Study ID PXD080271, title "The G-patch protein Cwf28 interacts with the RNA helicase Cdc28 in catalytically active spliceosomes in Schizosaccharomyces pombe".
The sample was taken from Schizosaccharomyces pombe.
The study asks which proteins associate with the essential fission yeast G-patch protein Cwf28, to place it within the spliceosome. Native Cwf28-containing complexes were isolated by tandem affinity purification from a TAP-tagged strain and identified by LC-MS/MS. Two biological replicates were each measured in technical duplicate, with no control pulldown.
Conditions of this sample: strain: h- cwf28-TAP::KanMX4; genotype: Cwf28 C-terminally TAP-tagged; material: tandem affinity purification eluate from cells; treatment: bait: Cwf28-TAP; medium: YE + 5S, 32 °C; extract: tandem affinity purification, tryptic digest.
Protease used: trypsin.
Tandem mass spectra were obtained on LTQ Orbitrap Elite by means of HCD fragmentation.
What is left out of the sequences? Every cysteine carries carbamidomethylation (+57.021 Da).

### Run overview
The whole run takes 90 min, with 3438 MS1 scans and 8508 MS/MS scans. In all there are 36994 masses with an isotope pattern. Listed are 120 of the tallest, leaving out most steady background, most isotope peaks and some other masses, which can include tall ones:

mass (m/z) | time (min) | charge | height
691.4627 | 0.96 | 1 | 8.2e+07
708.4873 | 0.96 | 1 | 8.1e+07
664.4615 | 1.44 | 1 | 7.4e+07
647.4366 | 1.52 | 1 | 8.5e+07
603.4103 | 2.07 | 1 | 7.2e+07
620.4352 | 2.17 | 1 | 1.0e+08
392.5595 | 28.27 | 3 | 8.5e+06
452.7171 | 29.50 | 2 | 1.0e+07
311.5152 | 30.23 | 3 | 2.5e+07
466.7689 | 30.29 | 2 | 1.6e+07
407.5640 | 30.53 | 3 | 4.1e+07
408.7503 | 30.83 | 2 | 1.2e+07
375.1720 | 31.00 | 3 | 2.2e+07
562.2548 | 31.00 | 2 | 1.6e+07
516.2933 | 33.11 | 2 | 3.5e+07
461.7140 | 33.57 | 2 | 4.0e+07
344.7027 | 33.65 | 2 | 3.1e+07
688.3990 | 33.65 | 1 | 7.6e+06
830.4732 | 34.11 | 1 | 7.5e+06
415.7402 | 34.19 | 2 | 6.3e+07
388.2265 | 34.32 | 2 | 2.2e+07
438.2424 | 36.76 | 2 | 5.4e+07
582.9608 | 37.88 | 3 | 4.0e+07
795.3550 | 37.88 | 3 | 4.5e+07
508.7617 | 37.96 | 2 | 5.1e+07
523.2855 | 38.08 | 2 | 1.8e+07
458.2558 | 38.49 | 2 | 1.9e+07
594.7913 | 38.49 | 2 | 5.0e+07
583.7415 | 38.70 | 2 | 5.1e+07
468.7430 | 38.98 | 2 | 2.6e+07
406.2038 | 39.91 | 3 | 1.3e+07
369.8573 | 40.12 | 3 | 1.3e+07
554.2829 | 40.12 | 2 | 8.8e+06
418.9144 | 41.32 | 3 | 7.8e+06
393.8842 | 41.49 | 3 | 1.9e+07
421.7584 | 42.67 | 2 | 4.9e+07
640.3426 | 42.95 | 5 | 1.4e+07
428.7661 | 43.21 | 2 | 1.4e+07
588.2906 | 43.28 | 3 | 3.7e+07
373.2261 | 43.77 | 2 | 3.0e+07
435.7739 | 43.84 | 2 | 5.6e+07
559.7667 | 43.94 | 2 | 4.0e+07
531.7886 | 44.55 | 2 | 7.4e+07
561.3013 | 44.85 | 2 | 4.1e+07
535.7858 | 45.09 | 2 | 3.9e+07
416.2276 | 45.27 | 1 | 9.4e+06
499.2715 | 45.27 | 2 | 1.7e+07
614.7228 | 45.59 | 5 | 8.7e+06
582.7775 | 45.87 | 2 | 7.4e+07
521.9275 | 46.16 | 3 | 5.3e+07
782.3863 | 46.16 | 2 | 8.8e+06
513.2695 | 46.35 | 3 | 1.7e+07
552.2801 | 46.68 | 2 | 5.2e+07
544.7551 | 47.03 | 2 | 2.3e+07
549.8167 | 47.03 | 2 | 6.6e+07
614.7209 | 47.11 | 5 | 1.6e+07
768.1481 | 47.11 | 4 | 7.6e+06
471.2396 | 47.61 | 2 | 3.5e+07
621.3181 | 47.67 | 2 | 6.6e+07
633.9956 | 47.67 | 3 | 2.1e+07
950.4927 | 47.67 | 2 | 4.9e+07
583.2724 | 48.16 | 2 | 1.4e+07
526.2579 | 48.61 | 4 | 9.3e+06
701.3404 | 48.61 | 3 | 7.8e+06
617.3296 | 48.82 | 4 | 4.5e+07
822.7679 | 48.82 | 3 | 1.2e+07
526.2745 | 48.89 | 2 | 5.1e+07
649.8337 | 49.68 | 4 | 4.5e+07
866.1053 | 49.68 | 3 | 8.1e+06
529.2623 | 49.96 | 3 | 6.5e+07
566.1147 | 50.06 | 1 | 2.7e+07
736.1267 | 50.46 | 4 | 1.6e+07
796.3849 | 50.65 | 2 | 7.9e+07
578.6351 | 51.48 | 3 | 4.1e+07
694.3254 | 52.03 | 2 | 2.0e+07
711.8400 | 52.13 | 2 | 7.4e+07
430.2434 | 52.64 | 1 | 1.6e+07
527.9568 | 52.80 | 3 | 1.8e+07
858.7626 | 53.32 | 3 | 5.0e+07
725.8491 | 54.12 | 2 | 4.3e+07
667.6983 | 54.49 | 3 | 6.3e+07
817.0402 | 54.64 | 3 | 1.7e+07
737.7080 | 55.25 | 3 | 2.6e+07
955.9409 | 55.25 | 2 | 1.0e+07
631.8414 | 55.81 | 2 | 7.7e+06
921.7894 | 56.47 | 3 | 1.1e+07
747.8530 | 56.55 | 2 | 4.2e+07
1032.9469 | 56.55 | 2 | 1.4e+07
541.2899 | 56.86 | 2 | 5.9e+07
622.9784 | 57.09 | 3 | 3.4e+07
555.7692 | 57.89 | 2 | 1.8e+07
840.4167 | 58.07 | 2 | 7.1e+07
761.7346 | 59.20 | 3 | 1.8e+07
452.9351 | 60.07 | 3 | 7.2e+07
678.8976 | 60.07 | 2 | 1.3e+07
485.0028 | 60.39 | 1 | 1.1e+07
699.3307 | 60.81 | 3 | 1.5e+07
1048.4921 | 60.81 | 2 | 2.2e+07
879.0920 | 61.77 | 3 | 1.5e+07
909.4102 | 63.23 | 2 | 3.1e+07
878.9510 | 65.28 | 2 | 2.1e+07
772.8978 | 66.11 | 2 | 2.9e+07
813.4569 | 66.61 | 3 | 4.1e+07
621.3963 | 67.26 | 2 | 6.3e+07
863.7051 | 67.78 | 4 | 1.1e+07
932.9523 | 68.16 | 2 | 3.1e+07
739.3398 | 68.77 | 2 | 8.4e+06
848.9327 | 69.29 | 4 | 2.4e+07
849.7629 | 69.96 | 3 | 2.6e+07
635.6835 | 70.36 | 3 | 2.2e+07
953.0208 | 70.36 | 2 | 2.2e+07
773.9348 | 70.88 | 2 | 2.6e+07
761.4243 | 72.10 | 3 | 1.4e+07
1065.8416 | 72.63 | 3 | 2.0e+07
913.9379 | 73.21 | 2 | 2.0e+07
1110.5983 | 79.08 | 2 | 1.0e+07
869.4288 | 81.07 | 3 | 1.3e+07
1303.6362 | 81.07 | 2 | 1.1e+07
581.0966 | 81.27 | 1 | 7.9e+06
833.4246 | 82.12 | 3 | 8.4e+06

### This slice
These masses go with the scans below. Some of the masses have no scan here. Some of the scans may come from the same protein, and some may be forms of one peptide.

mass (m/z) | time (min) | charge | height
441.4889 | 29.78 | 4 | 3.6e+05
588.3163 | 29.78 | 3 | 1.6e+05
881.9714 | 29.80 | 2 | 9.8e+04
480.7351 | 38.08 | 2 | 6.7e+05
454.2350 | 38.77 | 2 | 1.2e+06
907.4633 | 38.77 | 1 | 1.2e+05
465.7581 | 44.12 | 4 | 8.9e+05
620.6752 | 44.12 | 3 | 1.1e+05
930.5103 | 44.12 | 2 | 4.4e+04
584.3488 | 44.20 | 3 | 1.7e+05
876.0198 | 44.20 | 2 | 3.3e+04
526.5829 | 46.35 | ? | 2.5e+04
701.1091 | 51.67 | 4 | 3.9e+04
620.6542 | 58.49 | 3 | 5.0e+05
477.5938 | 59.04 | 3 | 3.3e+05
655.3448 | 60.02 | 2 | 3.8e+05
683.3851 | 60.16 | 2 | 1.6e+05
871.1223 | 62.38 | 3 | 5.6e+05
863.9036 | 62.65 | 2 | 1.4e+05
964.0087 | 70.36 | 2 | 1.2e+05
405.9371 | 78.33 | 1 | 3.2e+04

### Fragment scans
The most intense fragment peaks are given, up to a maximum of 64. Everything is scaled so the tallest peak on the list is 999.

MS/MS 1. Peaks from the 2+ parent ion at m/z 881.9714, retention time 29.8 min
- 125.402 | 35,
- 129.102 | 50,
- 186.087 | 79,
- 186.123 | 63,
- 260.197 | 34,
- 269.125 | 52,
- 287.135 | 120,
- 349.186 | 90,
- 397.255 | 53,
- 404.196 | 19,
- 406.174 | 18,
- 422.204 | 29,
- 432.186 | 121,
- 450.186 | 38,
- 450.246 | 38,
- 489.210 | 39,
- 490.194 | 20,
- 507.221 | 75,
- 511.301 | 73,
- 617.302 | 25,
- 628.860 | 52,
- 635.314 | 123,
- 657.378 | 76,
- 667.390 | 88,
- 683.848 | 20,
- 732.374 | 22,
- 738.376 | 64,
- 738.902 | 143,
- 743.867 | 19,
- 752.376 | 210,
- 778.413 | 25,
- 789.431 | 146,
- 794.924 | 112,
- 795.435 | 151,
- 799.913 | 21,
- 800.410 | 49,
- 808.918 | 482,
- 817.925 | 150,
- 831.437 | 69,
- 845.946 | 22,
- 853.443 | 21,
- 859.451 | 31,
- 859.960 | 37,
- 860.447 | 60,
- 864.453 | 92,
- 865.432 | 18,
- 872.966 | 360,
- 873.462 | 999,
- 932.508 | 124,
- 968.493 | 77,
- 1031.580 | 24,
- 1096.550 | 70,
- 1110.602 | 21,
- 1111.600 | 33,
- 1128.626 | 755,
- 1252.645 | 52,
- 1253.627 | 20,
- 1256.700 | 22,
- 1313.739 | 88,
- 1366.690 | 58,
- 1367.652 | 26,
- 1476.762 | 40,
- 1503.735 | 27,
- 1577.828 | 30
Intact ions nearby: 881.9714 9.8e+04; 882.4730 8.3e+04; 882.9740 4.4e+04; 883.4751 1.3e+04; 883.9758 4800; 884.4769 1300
ID: GQTYGKPVHQGVNHLK, probability 0.99
Protein: Large ribosomal subunit protein eL15A (rpl15, O74895) (or a close relative)
Assigned peaks:
- y2, 260.197
- y3, 397.255
- y4, 511.301
- y6, 667.390
- y7, 795.435
- y8, 932.508
- y9, 1031.580
- y10, 1128.626
- y11, 1256.700
- y11(2+), 628.860
- y12, 1313.739
- y12(2+), 657.378
- y13(2+), 738.902
- y14, 1577.828
- y14(2+), 789.431
- b2, 186.087
- b3, 287.135
- b5, 507.221
- b6, 635.314
- b7, 732.374
- b8, 831.437
- b9, 968.493
- b10, 1096.550
- b12, 1252.645
- b13, 1366.690
- b13(2+), 683.848
- b14, 1503.735
- b14(2+), 752.376
- b15(2+), 808.918
- y1-H2O, 129.102
- y7-NH3, 778.413
- y10-NH3, 1111.600
- b3-H2O, 269.125
- b4-H2O, 432.186
- b5-H2O, 489.210
- b5-NH3, 490.194
- b6-H2O, 617.302
- b14-NH3(2+), 743.867
- b15-H2O(2+), 799.913
- b15-NH3(2+), 800.410
- parent-H2O(2+), 872.966
- parent-NH3(2+), 873.462
- internal GK, 186.123
- internal YGK, 349.186

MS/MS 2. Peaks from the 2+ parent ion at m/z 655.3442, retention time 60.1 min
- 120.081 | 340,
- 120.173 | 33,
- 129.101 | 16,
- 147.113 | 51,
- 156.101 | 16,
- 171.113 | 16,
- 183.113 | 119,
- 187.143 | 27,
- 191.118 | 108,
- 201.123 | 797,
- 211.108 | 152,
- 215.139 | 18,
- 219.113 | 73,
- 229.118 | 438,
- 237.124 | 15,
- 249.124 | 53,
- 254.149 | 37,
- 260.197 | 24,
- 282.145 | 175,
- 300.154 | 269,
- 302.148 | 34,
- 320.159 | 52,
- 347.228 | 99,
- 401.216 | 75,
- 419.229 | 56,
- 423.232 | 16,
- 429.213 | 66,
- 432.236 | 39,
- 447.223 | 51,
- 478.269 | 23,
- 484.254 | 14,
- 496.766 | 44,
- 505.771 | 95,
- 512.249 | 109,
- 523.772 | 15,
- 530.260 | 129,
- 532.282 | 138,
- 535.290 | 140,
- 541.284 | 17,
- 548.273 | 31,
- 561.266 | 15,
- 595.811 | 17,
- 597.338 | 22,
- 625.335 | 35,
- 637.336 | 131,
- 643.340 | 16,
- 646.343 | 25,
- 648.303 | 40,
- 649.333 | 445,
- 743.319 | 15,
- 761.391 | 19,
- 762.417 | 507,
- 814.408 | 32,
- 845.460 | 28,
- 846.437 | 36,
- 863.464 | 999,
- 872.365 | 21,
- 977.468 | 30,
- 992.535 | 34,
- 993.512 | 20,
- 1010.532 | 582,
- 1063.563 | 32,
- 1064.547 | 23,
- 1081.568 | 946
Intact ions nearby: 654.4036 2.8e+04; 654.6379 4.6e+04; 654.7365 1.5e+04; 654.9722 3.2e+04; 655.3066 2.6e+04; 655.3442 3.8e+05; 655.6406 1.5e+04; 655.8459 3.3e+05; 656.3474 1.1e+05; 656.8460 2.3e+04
ID: EVAFTINGMSLK, probability 0.99
Protein: Large ribosomal subunit protein uL22A (rpl1701, O14339)
Assigned peaks:
- y1, 147.113
- y2, 260.197
- y3, 347.228
- y4, 478.269
- y5, 535.290
- y6, 649.333
- y7, 762.417
- y8, 863.464
- y8(2+), 432.236
- y9, 1010.532
- y9(2+), 505.771
- y10, 1081.568
- y10(2+), 541.284
- b2, 229.118
- b3, 300.154
- b4, 447.223
- b5, 548.273
- y1-H2O, 129.101
- y8-H2O, 845.460
- y8-NH3, 846.437
- y8-H2O(2+), 423.232
- y9-NH3, 993.512
- y9-H2O(2+), 496.766
- y10-H2O, 1063.563
- y10-NH3, 1064.547
- y10-H2O(2+), 532.282
- b2-H2O, 211.108
- b3-H2O, 282.145
- b4-H2O, 429.213
- b5-H2O, 530.260
- b6-H2O, 643.340
- b8-H2O, 814.408
- a2, 201.123
- a4, 419.229
- parent-H2O(2+), 646.343
- internal VA, 171.113
- internal TI-CO, 187.143
- internal AF-CO, 191.118
- internal TI, 215.139
- internal AF, 219.113
- internal FT, 249.124
- internal AFT-H2O, 302.148
- internal AFT, 320.159
- immonium F, 120.081

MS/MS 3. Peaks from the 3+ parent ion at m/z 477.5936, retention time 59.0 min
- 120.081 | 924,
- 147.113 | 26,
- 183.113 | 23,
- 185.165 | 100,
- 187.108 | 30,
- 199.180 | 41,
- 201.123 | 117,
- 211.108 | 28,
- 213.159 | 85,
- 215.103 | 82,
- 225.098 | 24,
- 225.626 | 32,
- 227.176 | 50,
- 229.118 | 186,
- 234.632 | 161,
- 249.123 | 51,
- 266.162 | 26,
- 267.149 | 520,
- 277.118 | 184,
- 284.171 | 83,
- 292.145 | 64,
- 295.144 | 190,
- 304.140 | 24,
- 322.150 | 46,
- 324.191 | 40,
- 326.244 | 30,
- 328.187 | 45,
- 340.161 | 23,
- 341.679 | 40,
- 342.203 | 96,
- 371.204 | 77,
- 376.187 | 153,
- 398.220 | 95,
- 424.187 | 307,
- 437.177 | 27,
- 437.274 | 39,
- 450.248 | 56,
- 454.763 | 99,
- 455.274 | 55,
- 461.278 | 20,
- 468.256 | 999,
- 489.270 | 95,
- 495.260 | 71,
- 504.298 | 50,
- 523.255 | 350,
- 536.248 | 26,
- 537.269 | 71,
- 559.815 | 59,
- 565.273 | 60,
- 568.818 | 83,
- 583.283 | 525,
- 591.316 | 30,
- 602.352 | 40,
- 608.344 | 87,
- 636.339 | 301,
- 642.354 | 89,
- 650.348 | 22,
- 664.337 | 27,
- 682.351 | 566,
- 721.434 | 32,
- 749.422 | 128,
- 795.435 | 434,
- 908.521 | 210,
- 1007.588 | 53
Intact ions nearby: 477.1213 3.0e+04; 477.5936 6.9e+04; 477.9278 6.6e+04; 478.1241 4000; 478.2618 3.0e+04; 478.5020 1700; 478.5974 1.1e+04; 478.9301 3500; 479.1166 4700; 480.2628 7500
ID: FFEVILVDPSHK, probability 0.99
Protein: Large ribosomal subunit protein eL15A (rpl15, O74895) (or a close relative)
Assigned peaks:
- y1, 147.113
- y2, 284.171
- y3, 371.204
- y4, 468.256
- y4(2+), 234.632
- y5, 583.283
- y5(2+), 292.145
- y6, 682.351
- y6(2+), 341.679
- y7, 795.435
- y7(2+), 398.220
- y8, 908.521
- y8(2+), 454.763
- y9, 1007.588
- y9(2+), 504.298
- y10(2+), 568.818
- y11(2+), 642.354
- b2, 295.144
- b3, 424.187
- b4, 523.255
- b5, 636.339
- b6, 749.422
- y2-H2O, 266.162
- y4-H2O, 450.248
- y4-H2O(2+), 225.626
- y5-H2O, 565.273
- y6-H2O, 664.337
- y10-H2O(2+), 559.815
- a2, 267.149
- a4, 495.260
- a5, 608.344
- internal VI-CO, 185.165
- internal VD-CO, 187.108
- internal IL-CO, 199.180
- internal EV-CO, 201.123
- internal EV-H2O, 211.108
- internal VI, 213.159
- internal VD, 215.103
- internal SH, 225.098
- internal IL, 227.176
- internal EV, 229.118
- internal FE-CO, 249.123
- internal FE, 277.118
- internal PSH-H2O, 304.140
- internal PSH, 322.150
- internal EVI-H2O, 324.191
- internal VIL, 326.244
- internal LVD, 328.187
- internal EVI, 342.203
- internal FEV, 376.187
- internal DPSH, 437.177
- internal FEVI, 489.270
- immonium F, 120.081

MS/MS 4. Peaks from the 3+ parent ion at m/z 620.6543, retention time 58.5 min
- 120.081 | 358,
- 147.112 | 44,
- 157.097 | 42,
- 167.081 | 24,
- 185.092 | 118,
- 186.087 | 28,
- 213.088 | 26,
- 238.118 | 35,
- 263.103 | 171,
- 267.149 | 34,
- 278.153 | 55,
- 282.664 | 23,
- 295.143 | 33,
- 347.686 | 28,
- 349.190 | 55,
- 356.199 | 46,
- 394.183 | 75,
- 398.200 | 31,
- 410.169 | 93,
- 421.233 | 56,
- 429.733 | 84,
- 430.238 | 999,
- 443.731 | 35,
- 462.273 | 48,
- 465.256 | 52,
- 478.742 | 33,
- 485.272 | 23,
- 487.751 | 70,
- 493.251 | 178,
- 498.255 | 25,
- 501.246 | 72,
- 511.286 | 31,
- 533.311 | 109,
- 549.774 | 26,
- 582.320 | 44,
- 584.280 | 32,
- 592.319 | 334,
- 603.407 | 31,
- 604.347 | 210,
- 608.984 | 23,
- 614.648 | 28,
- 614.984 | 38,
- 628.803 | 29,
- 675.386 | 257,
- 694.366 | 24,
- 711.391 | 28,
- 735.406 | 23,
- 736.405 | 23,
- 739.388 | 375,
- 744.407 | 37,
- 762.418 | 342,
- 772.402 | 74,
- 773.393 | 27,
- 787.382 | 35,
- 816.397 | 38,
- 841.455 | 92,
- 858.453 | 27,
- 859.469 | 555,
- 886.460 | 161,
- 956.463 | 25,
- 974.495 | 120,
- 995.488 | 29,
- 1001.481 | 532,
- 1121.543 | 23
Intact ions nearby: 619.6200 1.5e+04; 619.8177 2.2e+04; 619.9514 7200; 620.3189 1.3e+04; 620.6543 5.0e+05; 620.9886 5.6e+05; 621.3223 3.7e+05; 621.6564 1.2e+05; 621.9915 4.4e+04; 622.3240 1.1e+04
ID: GQAHVVFFDPSAAAIAMK, probability 0.99
Protein: Probable U2 small nuclear ribonucleoprotein B'' (msl1, Q7LL14)
Assigned peaks:
- y1, 147.112
- y2, 278.153
- y3, 349.190
- y4, 462.273
- y5, 533.311
- y6, 604.347
- y7, 675.386
- y8, 762.418
- y9, 859.469
- y9(2+), 430.238
- y10, 974.495
- y10(2+), 487.751
- b2, 186.087
- b4, 394.183
- b5, 493.251
- b6, 592.319
- b7, 739.388
- b8, 886.460
- b8(2+), 443.731
- b9, 1001.481
- b9(2+), 501.246
- b10(2+), 549.774
- b12(2+), 628.803
- y8-H2O, 744.407
- y9-H2O, 841.455
- y9-H2O(2+), 421.233
- y10-H2O(2+), 478.742
- b11-H2O(2+), 584.280
- a5, 465.256
- a7, 711.391
- parent-H2O(3+), 614.648
- parent-NH3(3+), 614.984
- internal PS-CO, 157.097
- internal PS-H2O, 167.081
- internal PS, 185.092
- internal DP, 213.088
- internal FD, 263.103
- internal FF-CO, 267.149
- internal FF, 295.143
- internal PSAAA, 398.200
- internal FFD, 410.169
- internal PSAAAI, 511.286
- immonium F, 120.081

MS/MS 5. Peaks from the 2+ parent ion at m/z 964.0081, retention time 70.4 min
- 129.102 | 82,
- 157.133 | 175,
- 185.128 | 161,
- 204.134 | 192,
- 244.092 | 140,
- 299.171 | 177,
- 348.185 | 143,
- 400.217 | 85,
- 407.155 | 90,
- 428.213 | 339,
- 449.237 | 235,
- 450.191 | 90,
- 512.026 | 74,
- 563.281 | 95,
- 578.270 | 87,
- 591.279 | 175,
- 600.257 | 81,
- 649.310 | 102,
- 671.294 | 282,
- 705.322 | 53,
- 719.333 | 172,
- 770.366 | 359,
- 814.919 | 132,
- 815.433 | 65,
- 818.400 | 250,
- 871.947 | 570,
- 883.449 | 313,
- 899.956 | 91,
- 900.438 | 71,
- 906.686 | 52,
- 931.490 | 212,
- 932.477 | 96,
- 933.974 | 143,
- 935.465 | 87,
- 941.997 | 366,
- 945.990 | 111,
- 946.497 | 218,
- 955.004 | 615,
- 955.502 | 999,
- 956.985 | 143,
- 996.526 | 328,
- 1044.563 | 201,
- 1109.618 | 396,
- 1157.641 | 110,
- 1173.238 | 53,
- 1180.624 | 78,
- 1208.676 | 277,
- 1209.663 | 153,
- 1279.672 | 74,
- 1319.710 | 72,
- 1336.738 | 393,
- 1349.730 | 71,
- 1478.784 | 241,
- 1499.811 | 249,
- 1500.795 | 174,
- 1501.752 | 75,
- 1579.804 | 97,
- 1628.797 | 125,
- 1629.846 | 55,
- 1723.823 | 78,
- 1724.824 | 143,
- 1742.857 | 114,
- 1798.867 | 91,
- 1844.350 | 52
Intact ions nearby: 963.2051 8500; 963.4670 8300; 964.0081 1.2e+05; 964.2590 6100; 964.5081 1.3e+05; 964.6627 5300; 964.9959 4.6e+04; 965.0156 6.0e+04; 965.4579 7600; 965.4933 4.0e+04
ID: no confident match

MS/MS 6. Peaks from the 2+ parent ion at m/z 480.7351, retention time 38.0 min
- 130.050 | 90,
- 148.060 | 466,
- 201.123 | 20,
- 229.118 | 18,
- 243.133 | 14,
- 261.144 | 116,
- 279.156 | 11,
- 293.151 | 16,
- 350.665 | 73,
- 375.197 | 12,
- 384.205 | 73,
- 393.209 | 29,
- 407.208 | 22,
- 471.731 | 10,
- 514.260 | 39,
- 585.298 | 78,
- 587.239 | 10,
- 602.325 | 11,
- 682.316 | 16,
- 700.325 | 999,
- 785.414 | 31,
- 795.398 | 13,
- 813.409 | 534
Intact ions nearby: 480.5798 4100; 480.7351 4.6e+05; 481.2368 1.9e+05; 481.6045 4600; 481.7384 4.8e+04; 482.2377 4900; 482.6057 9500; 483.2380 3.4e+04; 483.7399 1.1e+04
ID: LRDEADLE, probability 0.98
Protein: Probable U2 small nuclear ribonucleoprotein B'' (msl1, Q7LL14)
Assigned peaks:
- y1, 148.060
- y2, 261.144
- b4, 514.260
- b5, 585.298
- b5(2+), 293.151
- b6, 700.325
- b6(2+), 350.665
- b7, 813.409
- b7(2+), 407.208
- y1-H2O, 130.050
- y2-H2O, 243.133
- b6-H2O, 682.316
- b7-H2O, 795.398
- a7, 785.414
- parent-H2O(2+), 471.731
- internal DL-CO, 201.123
- internal DL, 229.118

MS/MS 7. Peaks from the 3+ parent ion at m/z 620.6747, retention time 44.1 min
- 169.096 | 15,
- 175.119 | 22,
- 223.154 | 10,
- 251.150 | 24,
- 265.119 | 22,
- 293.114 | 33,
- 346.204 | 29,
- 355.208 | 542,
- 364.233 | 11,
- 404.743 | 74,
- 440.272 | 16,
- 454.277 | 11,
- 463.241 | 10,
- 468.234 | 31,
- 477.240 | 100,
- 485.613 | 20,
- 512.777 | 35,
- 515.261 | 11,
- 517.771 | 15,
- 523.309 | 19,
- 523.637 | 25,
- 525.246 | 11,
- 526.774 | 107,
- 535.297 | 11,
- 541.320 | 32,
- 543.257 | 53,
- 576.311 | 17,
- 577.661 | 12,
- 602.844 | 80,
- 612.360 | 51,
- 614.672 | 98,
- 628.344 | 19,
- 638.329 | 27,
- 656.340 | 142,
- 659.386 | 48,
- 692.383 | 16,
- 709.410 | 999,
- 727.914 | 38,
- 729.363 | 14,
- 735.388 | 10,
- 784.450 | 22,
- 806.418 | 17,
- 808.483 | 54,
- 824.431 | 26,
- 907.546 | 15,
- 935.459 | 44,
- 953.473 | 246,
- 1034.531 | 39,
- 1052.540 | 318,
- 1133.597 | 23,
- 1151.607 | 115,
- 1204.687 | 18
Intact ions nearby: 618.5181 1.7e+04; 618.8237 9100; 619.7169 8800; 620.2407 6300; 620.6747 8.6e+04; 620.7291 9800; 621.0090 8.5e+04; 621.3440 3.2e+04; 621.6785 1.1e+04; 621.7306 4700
ID: EYLHLPAEVVPATHKR, probability 0.99
Protein: Small ribosomal subunit protein eS10B (rps1002, O13614) (or a close relative)
Assigned peaks:
- y1, 175.119
- y3, 440.272
- y4, 541.320
- y5, 612.360
- y6, 709.410
- y6(2+), 355.208
- y7, 808.483
- y7(2+), 404.743
- y8, 907.546
- y8(2+), 454.277
- y11, 1204.687
- y11(2+), 602.844
- y12(2+), 659.386
- y13(2+), 727.914
- y13(3+), 485.613
- y14(2+), 784.450
- y15(3+), 577.661
- b2, 293.114
- b4, 543.257
- b5, 656.340
- b7, 824.431
- b8, 953.473
- b8(2+), 477.240
- b9, 1052.540
- b9(2+), 526.774
- b10, 1151.607
- b10(2+), 576.311
- y4-H2O, 523.309
- y6-NH3, 692.383
- y6-H2O(2+), 346.204
- b4-H2O, 525.246
- b5-H2O, 638.329
- b6-H2O, 735.388
- b7-H2O, 806.418
- b8-H2O, 935.459
- b8-H2O(2+), 468.234
- b9-H2O, 1034.531
- b9-H2O(2+), 517.771
- b10-H2O, 1133.597
- a2, 265.119
- a4, 515.261
- a5, 628.344
- parent-H2O(3+), 614.672
- internal PA, 169.096
- internal LH-CO, 223.154
- internal LH, 251.150
- internal LHL, 364.233
- internal PATHK, 535.297

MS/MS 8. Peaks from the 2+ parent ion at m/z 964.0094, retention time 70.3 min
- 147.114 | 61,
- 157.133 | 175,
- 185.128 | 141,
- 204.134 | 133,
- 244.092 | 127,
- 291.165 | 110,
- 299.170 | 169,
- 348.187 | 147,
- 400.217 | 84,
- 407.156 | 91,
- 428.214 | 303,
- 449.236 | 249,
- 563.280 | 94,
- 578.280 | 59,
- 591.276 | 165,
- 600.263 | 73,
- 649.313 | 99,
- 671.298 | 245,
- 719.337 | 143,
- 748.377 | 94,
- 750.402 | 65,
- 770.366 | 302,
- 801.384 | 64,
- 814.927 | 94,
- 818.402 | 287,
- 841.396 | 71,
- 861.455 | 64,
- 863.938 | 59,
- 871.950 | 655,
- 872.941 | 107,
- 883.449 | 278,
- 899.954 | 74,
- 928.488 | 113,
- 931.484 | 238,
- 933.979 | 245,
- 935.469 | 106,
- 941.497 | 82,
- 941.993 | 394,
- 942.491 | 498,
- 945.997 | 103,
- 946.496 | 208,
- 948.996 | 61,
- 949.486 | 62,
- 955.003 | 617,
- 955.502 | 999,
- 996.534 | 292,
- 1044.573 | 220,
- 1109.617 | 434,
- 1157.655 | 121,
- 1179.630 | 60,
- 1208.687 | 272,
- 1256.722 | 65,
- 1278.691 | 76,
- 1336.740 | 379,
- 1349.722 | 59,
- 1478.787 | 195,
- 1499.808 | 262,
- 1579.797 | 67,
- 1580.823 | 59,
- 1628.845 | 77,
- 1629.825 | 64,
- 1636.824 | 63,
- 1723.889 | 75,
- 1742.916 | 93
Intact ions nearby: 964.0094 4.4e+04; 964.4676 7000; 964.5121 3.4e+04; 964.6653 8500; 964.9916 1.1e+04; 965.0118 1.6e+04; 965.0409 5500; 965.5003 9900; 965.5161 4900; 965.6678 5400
ID: no reliable match

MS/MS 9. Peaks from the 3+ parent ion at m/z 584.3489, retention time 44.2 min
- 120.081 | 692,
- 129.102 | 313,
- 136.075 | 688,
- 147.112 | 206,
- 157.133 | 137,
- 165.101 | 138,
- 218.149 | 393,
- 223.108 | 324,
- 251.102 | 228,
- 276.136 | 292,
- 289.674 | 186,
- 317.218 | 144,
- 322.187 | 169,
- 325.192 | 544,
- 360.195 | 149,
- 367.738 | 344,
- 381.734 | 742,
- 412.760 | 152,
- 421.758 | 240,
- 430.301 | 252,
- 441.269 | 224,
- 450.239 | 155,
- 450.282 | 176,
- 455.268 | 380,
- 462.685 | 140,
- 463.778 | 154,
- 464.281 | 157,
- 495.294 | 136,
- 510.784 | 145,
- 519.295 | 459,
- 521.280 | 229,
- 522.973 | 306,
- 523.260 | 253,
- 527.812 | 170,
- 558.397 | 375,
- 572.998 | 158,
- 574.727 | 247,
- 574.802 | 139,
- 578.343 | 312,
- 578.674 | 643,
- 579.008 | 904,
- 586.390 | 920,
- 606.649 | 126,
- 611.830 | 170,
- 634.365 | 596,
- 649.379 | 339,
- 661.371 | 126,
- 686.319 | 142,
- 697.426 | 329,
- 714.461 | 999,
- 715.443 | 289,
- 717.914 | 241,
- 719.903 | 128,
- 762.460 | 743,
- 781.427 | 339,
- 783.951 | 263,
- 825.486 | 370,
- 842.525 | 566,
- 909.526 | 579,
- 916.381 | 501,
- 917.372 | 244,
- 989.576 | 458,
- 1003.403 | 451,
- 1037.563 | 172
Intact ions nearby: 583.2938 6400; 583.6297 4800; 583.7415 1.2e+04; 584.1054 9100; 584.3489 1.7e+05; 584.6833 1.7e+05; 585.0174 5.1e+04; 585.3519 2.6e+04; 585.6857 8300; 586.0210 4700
ID: KAIHQALFQQGVLVAK, probability 0.99
Protein: Small ribosomal subunit protein eS10B (rps1002, O13614)
Assigned peaks:
- y1, 147.112
- y2, 218.149
- y3, 317.218
- y4, 430.301
- y6, 586.390
- y8(2+), 421.758
- y9, 989.576
- y9(2+), 495.294
- y13(2+), 719.903
- b4, 450.282
- b5, 578.343
- b5(2+), 289.674
- b6, 649.379
- b6(2+), 325.192
- b7, 762.460
- b7(2+), 381.734
- b8, 909.526
- b8(2+), 455.268
- b9(2+), 519.295
- b11(2+), 611.830
- b12(2+), 661.371
- b13(2+), 717.914
- y1-H2O, 129.102
- y7-NH3, 697.426
- y8-NH3, 825.486
- b9-NH3(2+), 510.784
- parent-NH3(3+), 578.674
- internal FQ, 276.136
- internal AIH, 322.187
- immonium F, 120.081
- parent-NH3(3+) iso1, 579.008

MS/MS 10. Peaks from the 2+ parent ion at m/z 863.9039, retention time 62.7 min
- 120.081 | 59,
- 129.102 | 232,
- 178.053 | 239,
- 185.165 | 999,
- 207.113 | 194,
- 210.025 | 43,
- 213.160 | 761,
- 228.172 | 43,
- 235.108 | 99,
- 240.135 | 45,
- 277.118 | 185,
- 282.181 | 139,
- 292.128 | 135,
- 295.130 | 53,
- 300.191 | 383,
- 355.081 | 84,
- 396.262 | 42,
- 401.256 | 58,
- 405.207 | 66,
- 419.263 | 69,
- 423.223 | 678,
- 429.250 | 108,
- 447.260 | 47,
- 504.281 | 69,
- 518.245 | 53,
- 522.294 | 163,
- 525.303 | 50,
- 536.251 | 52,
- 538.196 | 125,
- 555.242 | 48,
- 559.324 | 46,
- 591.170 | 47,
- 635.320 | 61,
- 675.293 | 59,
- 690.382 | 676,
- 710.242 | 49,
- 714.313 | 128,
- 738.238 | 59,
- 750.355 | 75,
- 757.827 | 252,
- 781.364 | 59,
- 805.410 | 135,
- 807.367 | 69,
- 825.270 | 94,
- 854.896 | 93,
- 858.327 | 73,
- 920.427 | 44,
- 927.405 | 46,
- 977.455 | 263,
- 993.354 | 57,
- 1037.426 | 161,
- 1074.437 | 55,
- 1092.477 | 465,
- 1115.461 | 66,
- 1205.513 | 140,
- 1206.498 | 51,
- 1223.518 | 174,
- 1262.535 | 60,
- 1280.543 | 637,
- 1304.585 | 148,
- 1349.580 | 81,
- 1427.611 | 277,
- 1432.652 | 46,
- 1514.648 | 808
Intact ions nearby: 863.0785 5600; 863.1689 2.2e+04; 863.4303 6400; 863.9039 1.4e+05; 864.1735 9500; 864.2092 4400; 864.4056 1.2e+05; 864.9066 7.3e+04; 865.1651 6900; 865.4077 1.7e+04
ID: no confident match

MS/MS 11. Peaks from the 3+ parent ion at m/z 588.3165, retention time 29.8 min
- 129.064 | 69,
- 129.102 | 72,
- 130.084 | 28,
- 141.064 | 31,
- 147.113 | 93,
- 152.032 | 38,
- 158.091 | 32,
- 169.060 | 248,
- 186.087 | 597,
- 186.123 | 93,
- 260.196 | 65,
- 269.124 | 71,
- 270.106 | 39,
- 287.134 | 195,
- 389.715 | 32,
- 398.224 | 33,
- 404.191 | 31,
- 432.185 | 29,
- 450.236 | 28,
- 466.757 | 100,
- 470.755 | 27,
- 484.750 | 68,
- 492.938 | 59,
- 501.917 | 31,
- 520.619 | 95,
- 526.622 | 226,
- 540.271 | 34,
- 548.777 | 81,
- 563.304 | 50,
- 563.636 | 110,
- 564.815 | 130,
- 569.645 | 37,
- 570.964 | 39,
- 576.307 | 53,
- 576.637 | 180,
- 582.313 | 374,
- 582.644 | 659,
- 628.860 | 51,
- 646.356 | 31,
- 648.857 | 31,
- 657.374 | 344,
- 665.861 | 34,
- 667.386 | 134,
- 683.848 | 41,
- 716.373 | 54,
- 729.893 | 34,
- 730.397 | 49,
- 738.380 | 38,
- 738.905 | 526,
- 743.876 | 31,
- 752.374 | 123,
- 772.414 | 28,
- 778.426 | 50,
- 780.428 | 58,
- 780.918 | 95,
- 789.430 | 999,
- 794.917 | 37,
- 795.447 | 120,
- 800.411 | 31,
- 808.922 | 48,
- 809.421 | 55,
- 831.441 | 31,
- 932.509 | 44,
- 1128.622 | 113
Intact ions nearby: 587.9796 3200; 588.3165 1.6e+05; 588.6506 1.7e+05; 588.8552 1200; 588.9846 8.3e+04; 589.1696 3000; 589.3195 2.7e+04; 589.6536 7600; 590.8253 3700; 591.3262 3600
Same neutral mass as scan 1, at another charge and at about the same time. Recurring here: scan 1's y6, y7, y8, y10, y11(2+), y12(2+), y13(2+) and y14(2+).
ID: GQTYGKPVHQGVNHLK, probability 0.99
Protein: Large ribosomal subunit protein eL15A (rpl15, O74895) (or a close relative)
Assigned peaks:
- y1, 147.113
- y2, 260.196
- y6, 667.386
- y7, 795.447
- y7(2+), 398.224
- y8, 932.509
- y8(2+), 466.757
- y10, 1128.622
- y10(2+), 564.815
- y11(2+), 628.860
- y12(2+), 657.374
- y13(2+), 738.905
- y13(3+), 492.938
- y14(2+), 789.430
- y14(3+), 526.622
- b2, 186.087
- b3, 287.134
- b8, 831.441
- b9(2+), 484.750
- b10(2+), 548.777
- b13(2+), 683.848
- b14(2+), 752.374
- b15(2+), 808.922
- y1-H2O, 129.102
- y1-NH3, 130.084
- y7-NH3, 778.426
- y7-NH3(2+), 389.715
- y12-NH3(2+), 648.857
- y13-NH3(2+), 730.397
- y14-H2O(2+), 780.428
- y14-NH3(2+), 780.918
- b2-NH3, 169.060
- b3-H2O, 269.124
- b3-NH3, 270.106
- b4-H2O, 432.185
- b10-NH3(2+), 540.271
- b15-NH3(2+), 800.411
- a2, 158.091
- parent-H2O(3+), 582.313
- parent-NH3(3+), 582.644
- internal GK, 186.123
- internal TYGK, 450.236
- b15(2+) iso1, 809.421

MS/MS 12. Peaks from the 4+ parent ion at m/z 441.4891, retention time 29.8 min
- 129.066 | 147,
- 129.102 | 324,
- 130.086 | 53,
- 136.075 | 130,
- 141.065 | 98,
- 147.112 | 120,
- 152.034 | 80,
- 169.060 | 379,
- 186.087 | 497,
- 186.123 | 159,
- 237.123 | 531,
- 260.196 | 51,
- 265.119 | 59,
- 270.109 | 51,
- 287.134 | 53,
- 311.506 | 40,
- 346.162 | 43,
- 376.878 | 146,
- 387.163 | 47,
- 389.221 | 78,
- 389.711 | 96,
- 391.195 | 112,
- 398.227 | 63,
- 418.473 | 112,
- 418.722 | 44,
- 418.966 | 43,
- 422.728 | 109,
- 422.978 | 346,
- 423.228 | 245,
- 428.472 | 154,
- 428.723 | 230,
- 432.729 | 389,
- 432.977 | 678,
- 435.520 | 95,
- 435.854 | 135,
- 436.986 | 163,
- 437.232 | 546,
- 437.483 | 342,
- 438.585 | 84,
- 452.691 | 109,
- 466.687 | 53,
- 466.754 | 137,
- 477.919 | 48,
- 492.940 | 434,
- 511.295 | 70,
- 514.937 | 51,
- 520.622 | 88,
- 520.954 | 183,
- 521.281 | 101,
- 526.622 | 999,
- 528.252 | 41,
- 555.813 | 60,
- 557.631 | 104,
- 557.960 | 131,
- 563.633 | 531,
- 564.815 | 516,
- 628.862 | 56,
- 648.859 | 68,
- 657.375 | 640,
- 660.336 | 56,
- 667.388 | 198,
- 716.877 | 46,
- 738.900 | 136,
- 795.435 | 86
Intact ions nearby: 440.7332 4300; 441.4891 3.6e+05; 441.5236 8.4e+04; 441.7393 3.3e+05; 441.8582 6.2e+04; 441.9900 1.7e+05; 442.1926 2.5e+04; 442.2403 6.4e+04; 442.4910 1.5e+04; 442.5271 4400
Same neutral mass as scan 11, at another charge and at about the same time. Shared peaks include scan 11's y7(2+), y8(2+), y10(2+), y11(2+), y12(2+), y13(2+), y13(3+) and y14(3+).
ID: GQTYGKPVHQGVNHLK, probability 0.99
Protein: Large ribosomal subunit protein eL15A (rpl15, O74895) (or a close relative)
Assigned peaks:
- y1, 147.112
- y2, 260.196
- y4, 511.295
- y6, 667.388
- y7, 795.435
- y7(2+), 398.227
- y8(2+), 466.754
- y8(3+), 311.506
- y10(2+), 564.815
- y10(3+), 376.878
- y11(2+), 628.862
- y12(2+), 657.375
- y12(3+), 438.585
- y13(2+), 738.900
- y13(3+), 492.940
- y14(3+), 526.622
- b2, 186.087
- b3, 287.134
- y1-H2O, 129.102
- y1-NH3, 130.086
- y7-NH3(2+), 389.711
- y12-NH3(2+), 648.859
- b2-NH3, 169.060
- b3-NH3, 270.109
- parent-H2O(4+), 436.986
- parent-NH3(4+), 437.232
- internal GK, 186.123
- internal TY-CO, 237.123
- internal TY, 265.119
- immonium Y, 136.075
- parent-NH3(4+) iso1, 437.483

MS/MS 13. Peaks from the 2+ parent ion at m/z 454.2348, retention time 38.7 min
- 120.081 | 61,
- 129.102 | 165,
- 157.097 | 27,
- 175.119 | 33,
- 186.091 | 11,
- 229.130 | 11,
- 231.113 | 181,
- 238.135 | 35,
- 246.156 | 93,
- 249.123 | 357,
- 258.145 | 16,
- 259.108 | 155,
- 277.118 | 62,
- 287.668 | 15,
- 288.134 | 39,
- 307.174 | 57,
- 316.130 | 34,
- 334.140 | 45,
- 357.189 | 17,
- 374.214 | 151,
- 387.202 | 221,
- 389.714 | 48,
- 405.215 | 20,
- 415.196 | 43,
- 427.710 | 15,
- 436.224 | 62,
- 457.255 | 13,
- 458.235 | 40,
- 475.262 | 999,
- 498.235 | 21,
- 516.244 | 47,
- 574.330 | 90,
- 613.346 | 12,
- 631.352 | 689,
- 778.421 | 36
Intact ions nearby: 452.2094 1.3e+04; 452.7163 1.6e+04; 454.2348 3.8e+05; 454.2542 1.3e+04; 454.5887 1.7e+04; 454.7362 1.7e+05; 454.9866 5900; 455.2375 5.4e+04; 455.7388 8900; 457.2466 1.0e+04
ID: EFGVTQAR, probability 0.99
Protein: Large ribosomal subunit protein uL22A (rpl1701, O14339) (or a close relative)
Assigned peaks:
- y1, 175.119
- y2, 246.156
- y3, 374.214
- y4, 475.262
- y4(2+), 238.135
- y5, 574.330
- y5(2+), 287.668
- y6, 631.352
- y7, 778.421
- y7(2+), 389.714
- b2, 277.118
- b3, 334.140
- y2-NH3, 229.130
- y3-NH3, 357.189
- y4-H2O, 457.255
- y4-NH3, 458.235
- y6-H2O, 613.346
- y6-H2O(2+), 307.174
- b2-H2O, 259.108
- b3-H2O, 316.130
- b4-H2O, 415.196
- b5-H2O, 516.244
- a2, 249.123
- internal GV-CO, 129.102
- internal GV, 157.097
- internal GVT, 258.145
- internal FGVT, 405.215
- immonium F, 120.081

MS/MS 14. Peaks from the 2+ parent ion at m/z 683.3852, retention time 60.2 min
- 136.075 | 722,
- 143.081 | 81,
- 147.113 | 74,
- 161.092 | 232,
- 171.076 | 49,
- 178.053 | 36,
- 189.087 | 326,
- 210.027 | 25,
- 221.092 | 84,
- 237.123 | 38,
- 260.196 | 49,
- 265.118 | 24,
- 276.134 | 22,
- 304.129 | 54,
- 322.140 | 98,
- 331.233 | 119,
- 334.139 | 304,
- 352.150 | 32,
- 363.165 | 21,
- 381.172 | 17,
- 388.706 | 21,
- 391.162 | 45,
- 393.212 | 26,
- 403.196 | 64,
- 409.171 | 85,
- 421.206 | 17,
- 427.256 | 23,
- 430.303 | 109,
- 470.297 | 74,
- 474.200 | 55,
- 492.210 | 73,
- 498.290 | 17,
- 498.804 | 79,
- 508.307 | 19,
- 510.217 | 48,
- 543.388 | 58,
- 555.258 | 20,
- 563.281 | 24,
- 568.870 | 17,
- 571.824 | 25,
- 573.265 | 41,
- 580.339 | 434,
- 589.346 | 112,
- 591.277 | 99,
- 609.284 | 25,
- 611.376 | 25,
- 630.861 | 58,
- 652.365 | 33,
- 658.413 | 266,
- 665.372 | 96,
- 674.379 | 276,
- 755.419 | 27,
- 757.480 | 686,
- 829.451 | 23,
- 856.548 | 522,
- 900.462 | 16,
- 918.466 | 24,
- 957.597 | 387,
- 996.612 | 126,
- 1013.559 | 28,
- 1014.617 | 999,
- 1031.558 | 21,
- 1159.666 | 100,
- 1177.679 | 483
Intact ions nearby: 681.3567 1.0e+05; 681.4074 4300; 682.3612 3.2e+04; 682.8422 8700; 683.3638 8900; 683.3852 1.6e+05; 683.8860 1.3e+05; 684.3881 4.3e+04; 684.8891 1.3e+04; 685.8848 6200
ID: STYGTVVDIVALK, probability 0.99
Protein: Probable U2 small nuclear ribonucleoprotein B'' (msl1, Q7LL14)
Assigned peaks:
- y1, 147.113
- y2, 260.196
- y3, 331.233
- y4, 430.303
- y5, 543.388
- y6, 658.413
- y7, 757.480
- y8, 856.548
- y9, 957.597
- y10, 1014.617
- y11, 1177.679
- y11(2+), 589.346
- b2, 189.087
- b3, 352.150
- b4, 409.171
- b5, 510.217
- b6, 609.284
- y9-H2O(2+), 470.297
- y10-H2O, 996.612
- y10-H2O(2+), 498.804
- y11-H2O, 1159.666
- y11-H2O(2+), 580.339
- y12-H2O(2+), 630.861
- b2-H2O, 171.076
- b3-H2O, 334.139
- b4-H2O, 391.162
- b5-H2O, 492.210
- b6-H2O, 591.277
- a2, 161.092
- parent-H2O(2+), 674.379
- internal YG, 221.092
- internal TY-CO, 237.123
- internal TY, 265.118
- internal TYG-H2O, 304.129
- internal TYG, 322.140
- internal YGTV, 421.206
- internal VVDI, 427.256
- immonium Y, 136.075

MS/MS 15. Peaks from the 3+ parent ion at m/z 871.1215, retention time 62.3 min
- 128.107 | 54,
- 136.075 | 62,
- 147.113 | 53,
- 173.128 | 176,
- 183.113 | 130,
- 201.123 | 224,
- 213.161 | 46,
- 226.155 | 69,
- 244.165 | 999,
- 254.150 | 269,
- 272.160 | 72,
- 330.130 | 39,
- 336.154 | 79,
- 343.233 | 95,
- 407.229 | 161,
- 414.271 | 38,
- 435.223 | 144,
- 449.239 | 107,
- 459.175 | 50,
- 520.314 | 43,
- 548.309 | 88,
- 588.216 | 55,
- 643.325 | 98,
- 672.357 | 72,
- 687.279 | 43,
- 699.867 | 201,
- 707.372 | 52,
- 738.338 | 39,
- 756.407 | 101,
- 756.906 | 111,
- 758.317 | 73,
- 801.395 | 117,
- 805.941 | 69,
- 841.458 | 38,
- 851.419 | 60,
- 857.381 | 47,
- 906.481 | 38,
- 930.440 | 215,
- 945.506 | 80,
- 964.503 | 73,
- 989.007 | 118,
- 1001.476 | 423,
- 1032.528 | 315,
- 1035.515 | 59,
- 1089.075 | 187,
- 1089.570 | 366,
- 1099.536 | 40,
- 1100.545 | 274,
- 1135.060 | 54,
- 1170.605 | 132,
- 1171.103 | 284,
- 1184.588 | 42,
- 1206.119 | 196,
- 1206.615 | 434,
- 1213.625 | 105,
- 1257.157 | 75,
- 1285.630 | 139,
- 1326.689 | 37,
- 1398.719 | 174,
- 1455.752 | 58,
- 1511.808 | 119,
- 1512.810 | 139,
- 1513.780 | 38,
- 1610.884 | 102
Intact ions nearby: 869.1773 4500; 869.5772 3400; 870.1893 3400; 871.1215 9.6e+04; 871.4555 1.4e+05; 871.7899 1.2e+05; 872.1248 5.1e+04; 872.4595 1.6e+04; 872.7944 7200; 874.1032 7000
ID: VTAYLSSPSHIEIIVAEEEEAVPK, probability 0.99
Protein: Large ribosomal subunit protein uL22A (rpl1701, O14339) (or a close relative)
Assigned peaks:
- y1, 147.113
- y2, 244.165
- y3, 343.233
- y4, 414.271
- y6, 672.357
- y7, 801.395
- y8, 930.440
- y9, 1001.476
- y10, 1100.545
- y11, 1213.625
- y13, 1455.752
- y17(2+), 945.506
- y18(2+), 989.007
- y19(2+), 1032.528
- y20(2+), 1089.075
- y21(2+), 1170.605
- y22(2+), 1206.119
- b2, 201.123
- b3, 272.160
- b4, 435.223
- b5, 548.309
- b12, 1285.630
- b12(2+), 643.325
- b13, 1398.719
- b13(2+), 699.867
- b14, 1511.808
- b14(2+), 756.407
- b15, 1610.884
- b15(2+), 805.941
- b16(2+), 841.458
- b20(2+), 1099.536
- b21(2+), 1135.060
- b22(2+), 1184.588
- y2-H2O, 226.155
- b2-H2O, 183.113
- b3-H2O, 254.150
- a2, 173.128
- a4, 407.229
- a5, 520.314
- internal IV, 213.161
- internal AEE, 330.130
- internal TAY, 336.154
- internal TAYL, 449.239
- immonium Y, 136.075
- b14(2+) iso1, 756.906
- y20(2+) iso1, 1089.570
- y21(2+) iso1, 1171.103
- y22(2+) iso1, 1206.615
- b14 iso1, 1512.810

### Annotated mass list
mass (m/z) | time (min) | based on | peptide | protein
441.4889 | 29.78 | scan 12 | GQTYGKPVHQGVNHLK | rpl15 (or a close relative)
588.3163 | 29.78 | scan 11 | GQTYGKPVHQGVNHLK | rpl15 (or a close relative)
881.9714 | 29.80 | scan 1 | GQTYGKPVHQGVNHLK | rpl15 (or a close relative)
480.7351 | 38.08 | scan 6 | LRDEADLE | msl1
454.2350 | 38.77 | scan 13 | EFGVTQAR | rpl1701 (or a close relative)
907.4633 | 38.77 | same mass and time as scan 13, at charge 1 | EFGVTQAR | rpl1701 (or a close relative)
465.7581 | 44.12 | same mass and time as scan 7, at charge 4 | EYLHLPAEVVPATHKR | rps1002 (or a close relative)
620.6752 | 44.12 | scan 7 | EYLHLPAEVVPATHKR | rps1002 (or a close relative)
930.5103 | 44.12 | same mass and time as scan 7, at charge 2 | EYLHLPAEVVPATHKR | rps1002 (or a close relative)
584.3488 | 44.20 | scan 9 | KAIHQALFQQGVLVAK | rps1002
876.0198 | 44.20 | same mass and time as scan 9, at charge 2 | KAIHQALFQQGVLVAK | rps1002
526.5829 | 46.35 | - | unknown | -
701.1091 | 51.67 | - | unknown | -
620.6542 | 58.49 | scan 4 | GQAHVVFFDPSAAAIAMK | msl1
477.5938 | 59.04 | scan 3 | FFEVILVDPSHK | rpl15 (or a close relative)
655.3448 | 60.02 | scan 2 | EVAFTINGMSLK | rpl1701
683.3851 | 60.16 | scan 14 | STYGTVVDIVALK | msl1
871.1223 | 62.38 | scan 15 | VTAYLSSPSHIEIIVAEEEEAVPK | rpl1701 (or a close relative)
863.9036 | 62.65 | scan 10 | unknown | -
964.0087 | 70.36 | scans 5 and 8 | unknown | -
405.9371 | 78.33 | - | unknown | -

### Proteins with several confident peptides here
- Scans 1, 3, 11 and 12: 2 peptides of Large ribosomal subunit protein eL15A (rpl15, O74895). These scans cover residues 78-93 and 129-140 of its 201 residues. Each could also come from a close relative.
- Scans 2, 13 and 15: 3 peptides of Large ribosomal subunit protein uL22A (rpl1701, O14339). These scans cover residues 31-42, 75-82 and 136-159 of its 187 residues. 2 of the peptides could also come from a close relative.
- Scans 4, 6 and 14: 3 peptides of Probable U2 small nuclear ribonucleoprotein B'' (msl1, Q7LL14). These scans cover residues 29-41, 47-64 and 104-111 of its 111 residues.
- Scans 7 and 9: 2 peptides of Small ribosomal subunit protein eS10B (rps1002, O13614). These scans cover residues 9-24 and 78-93 of its 147 residues. 1 of the peptides could also come from a close relative.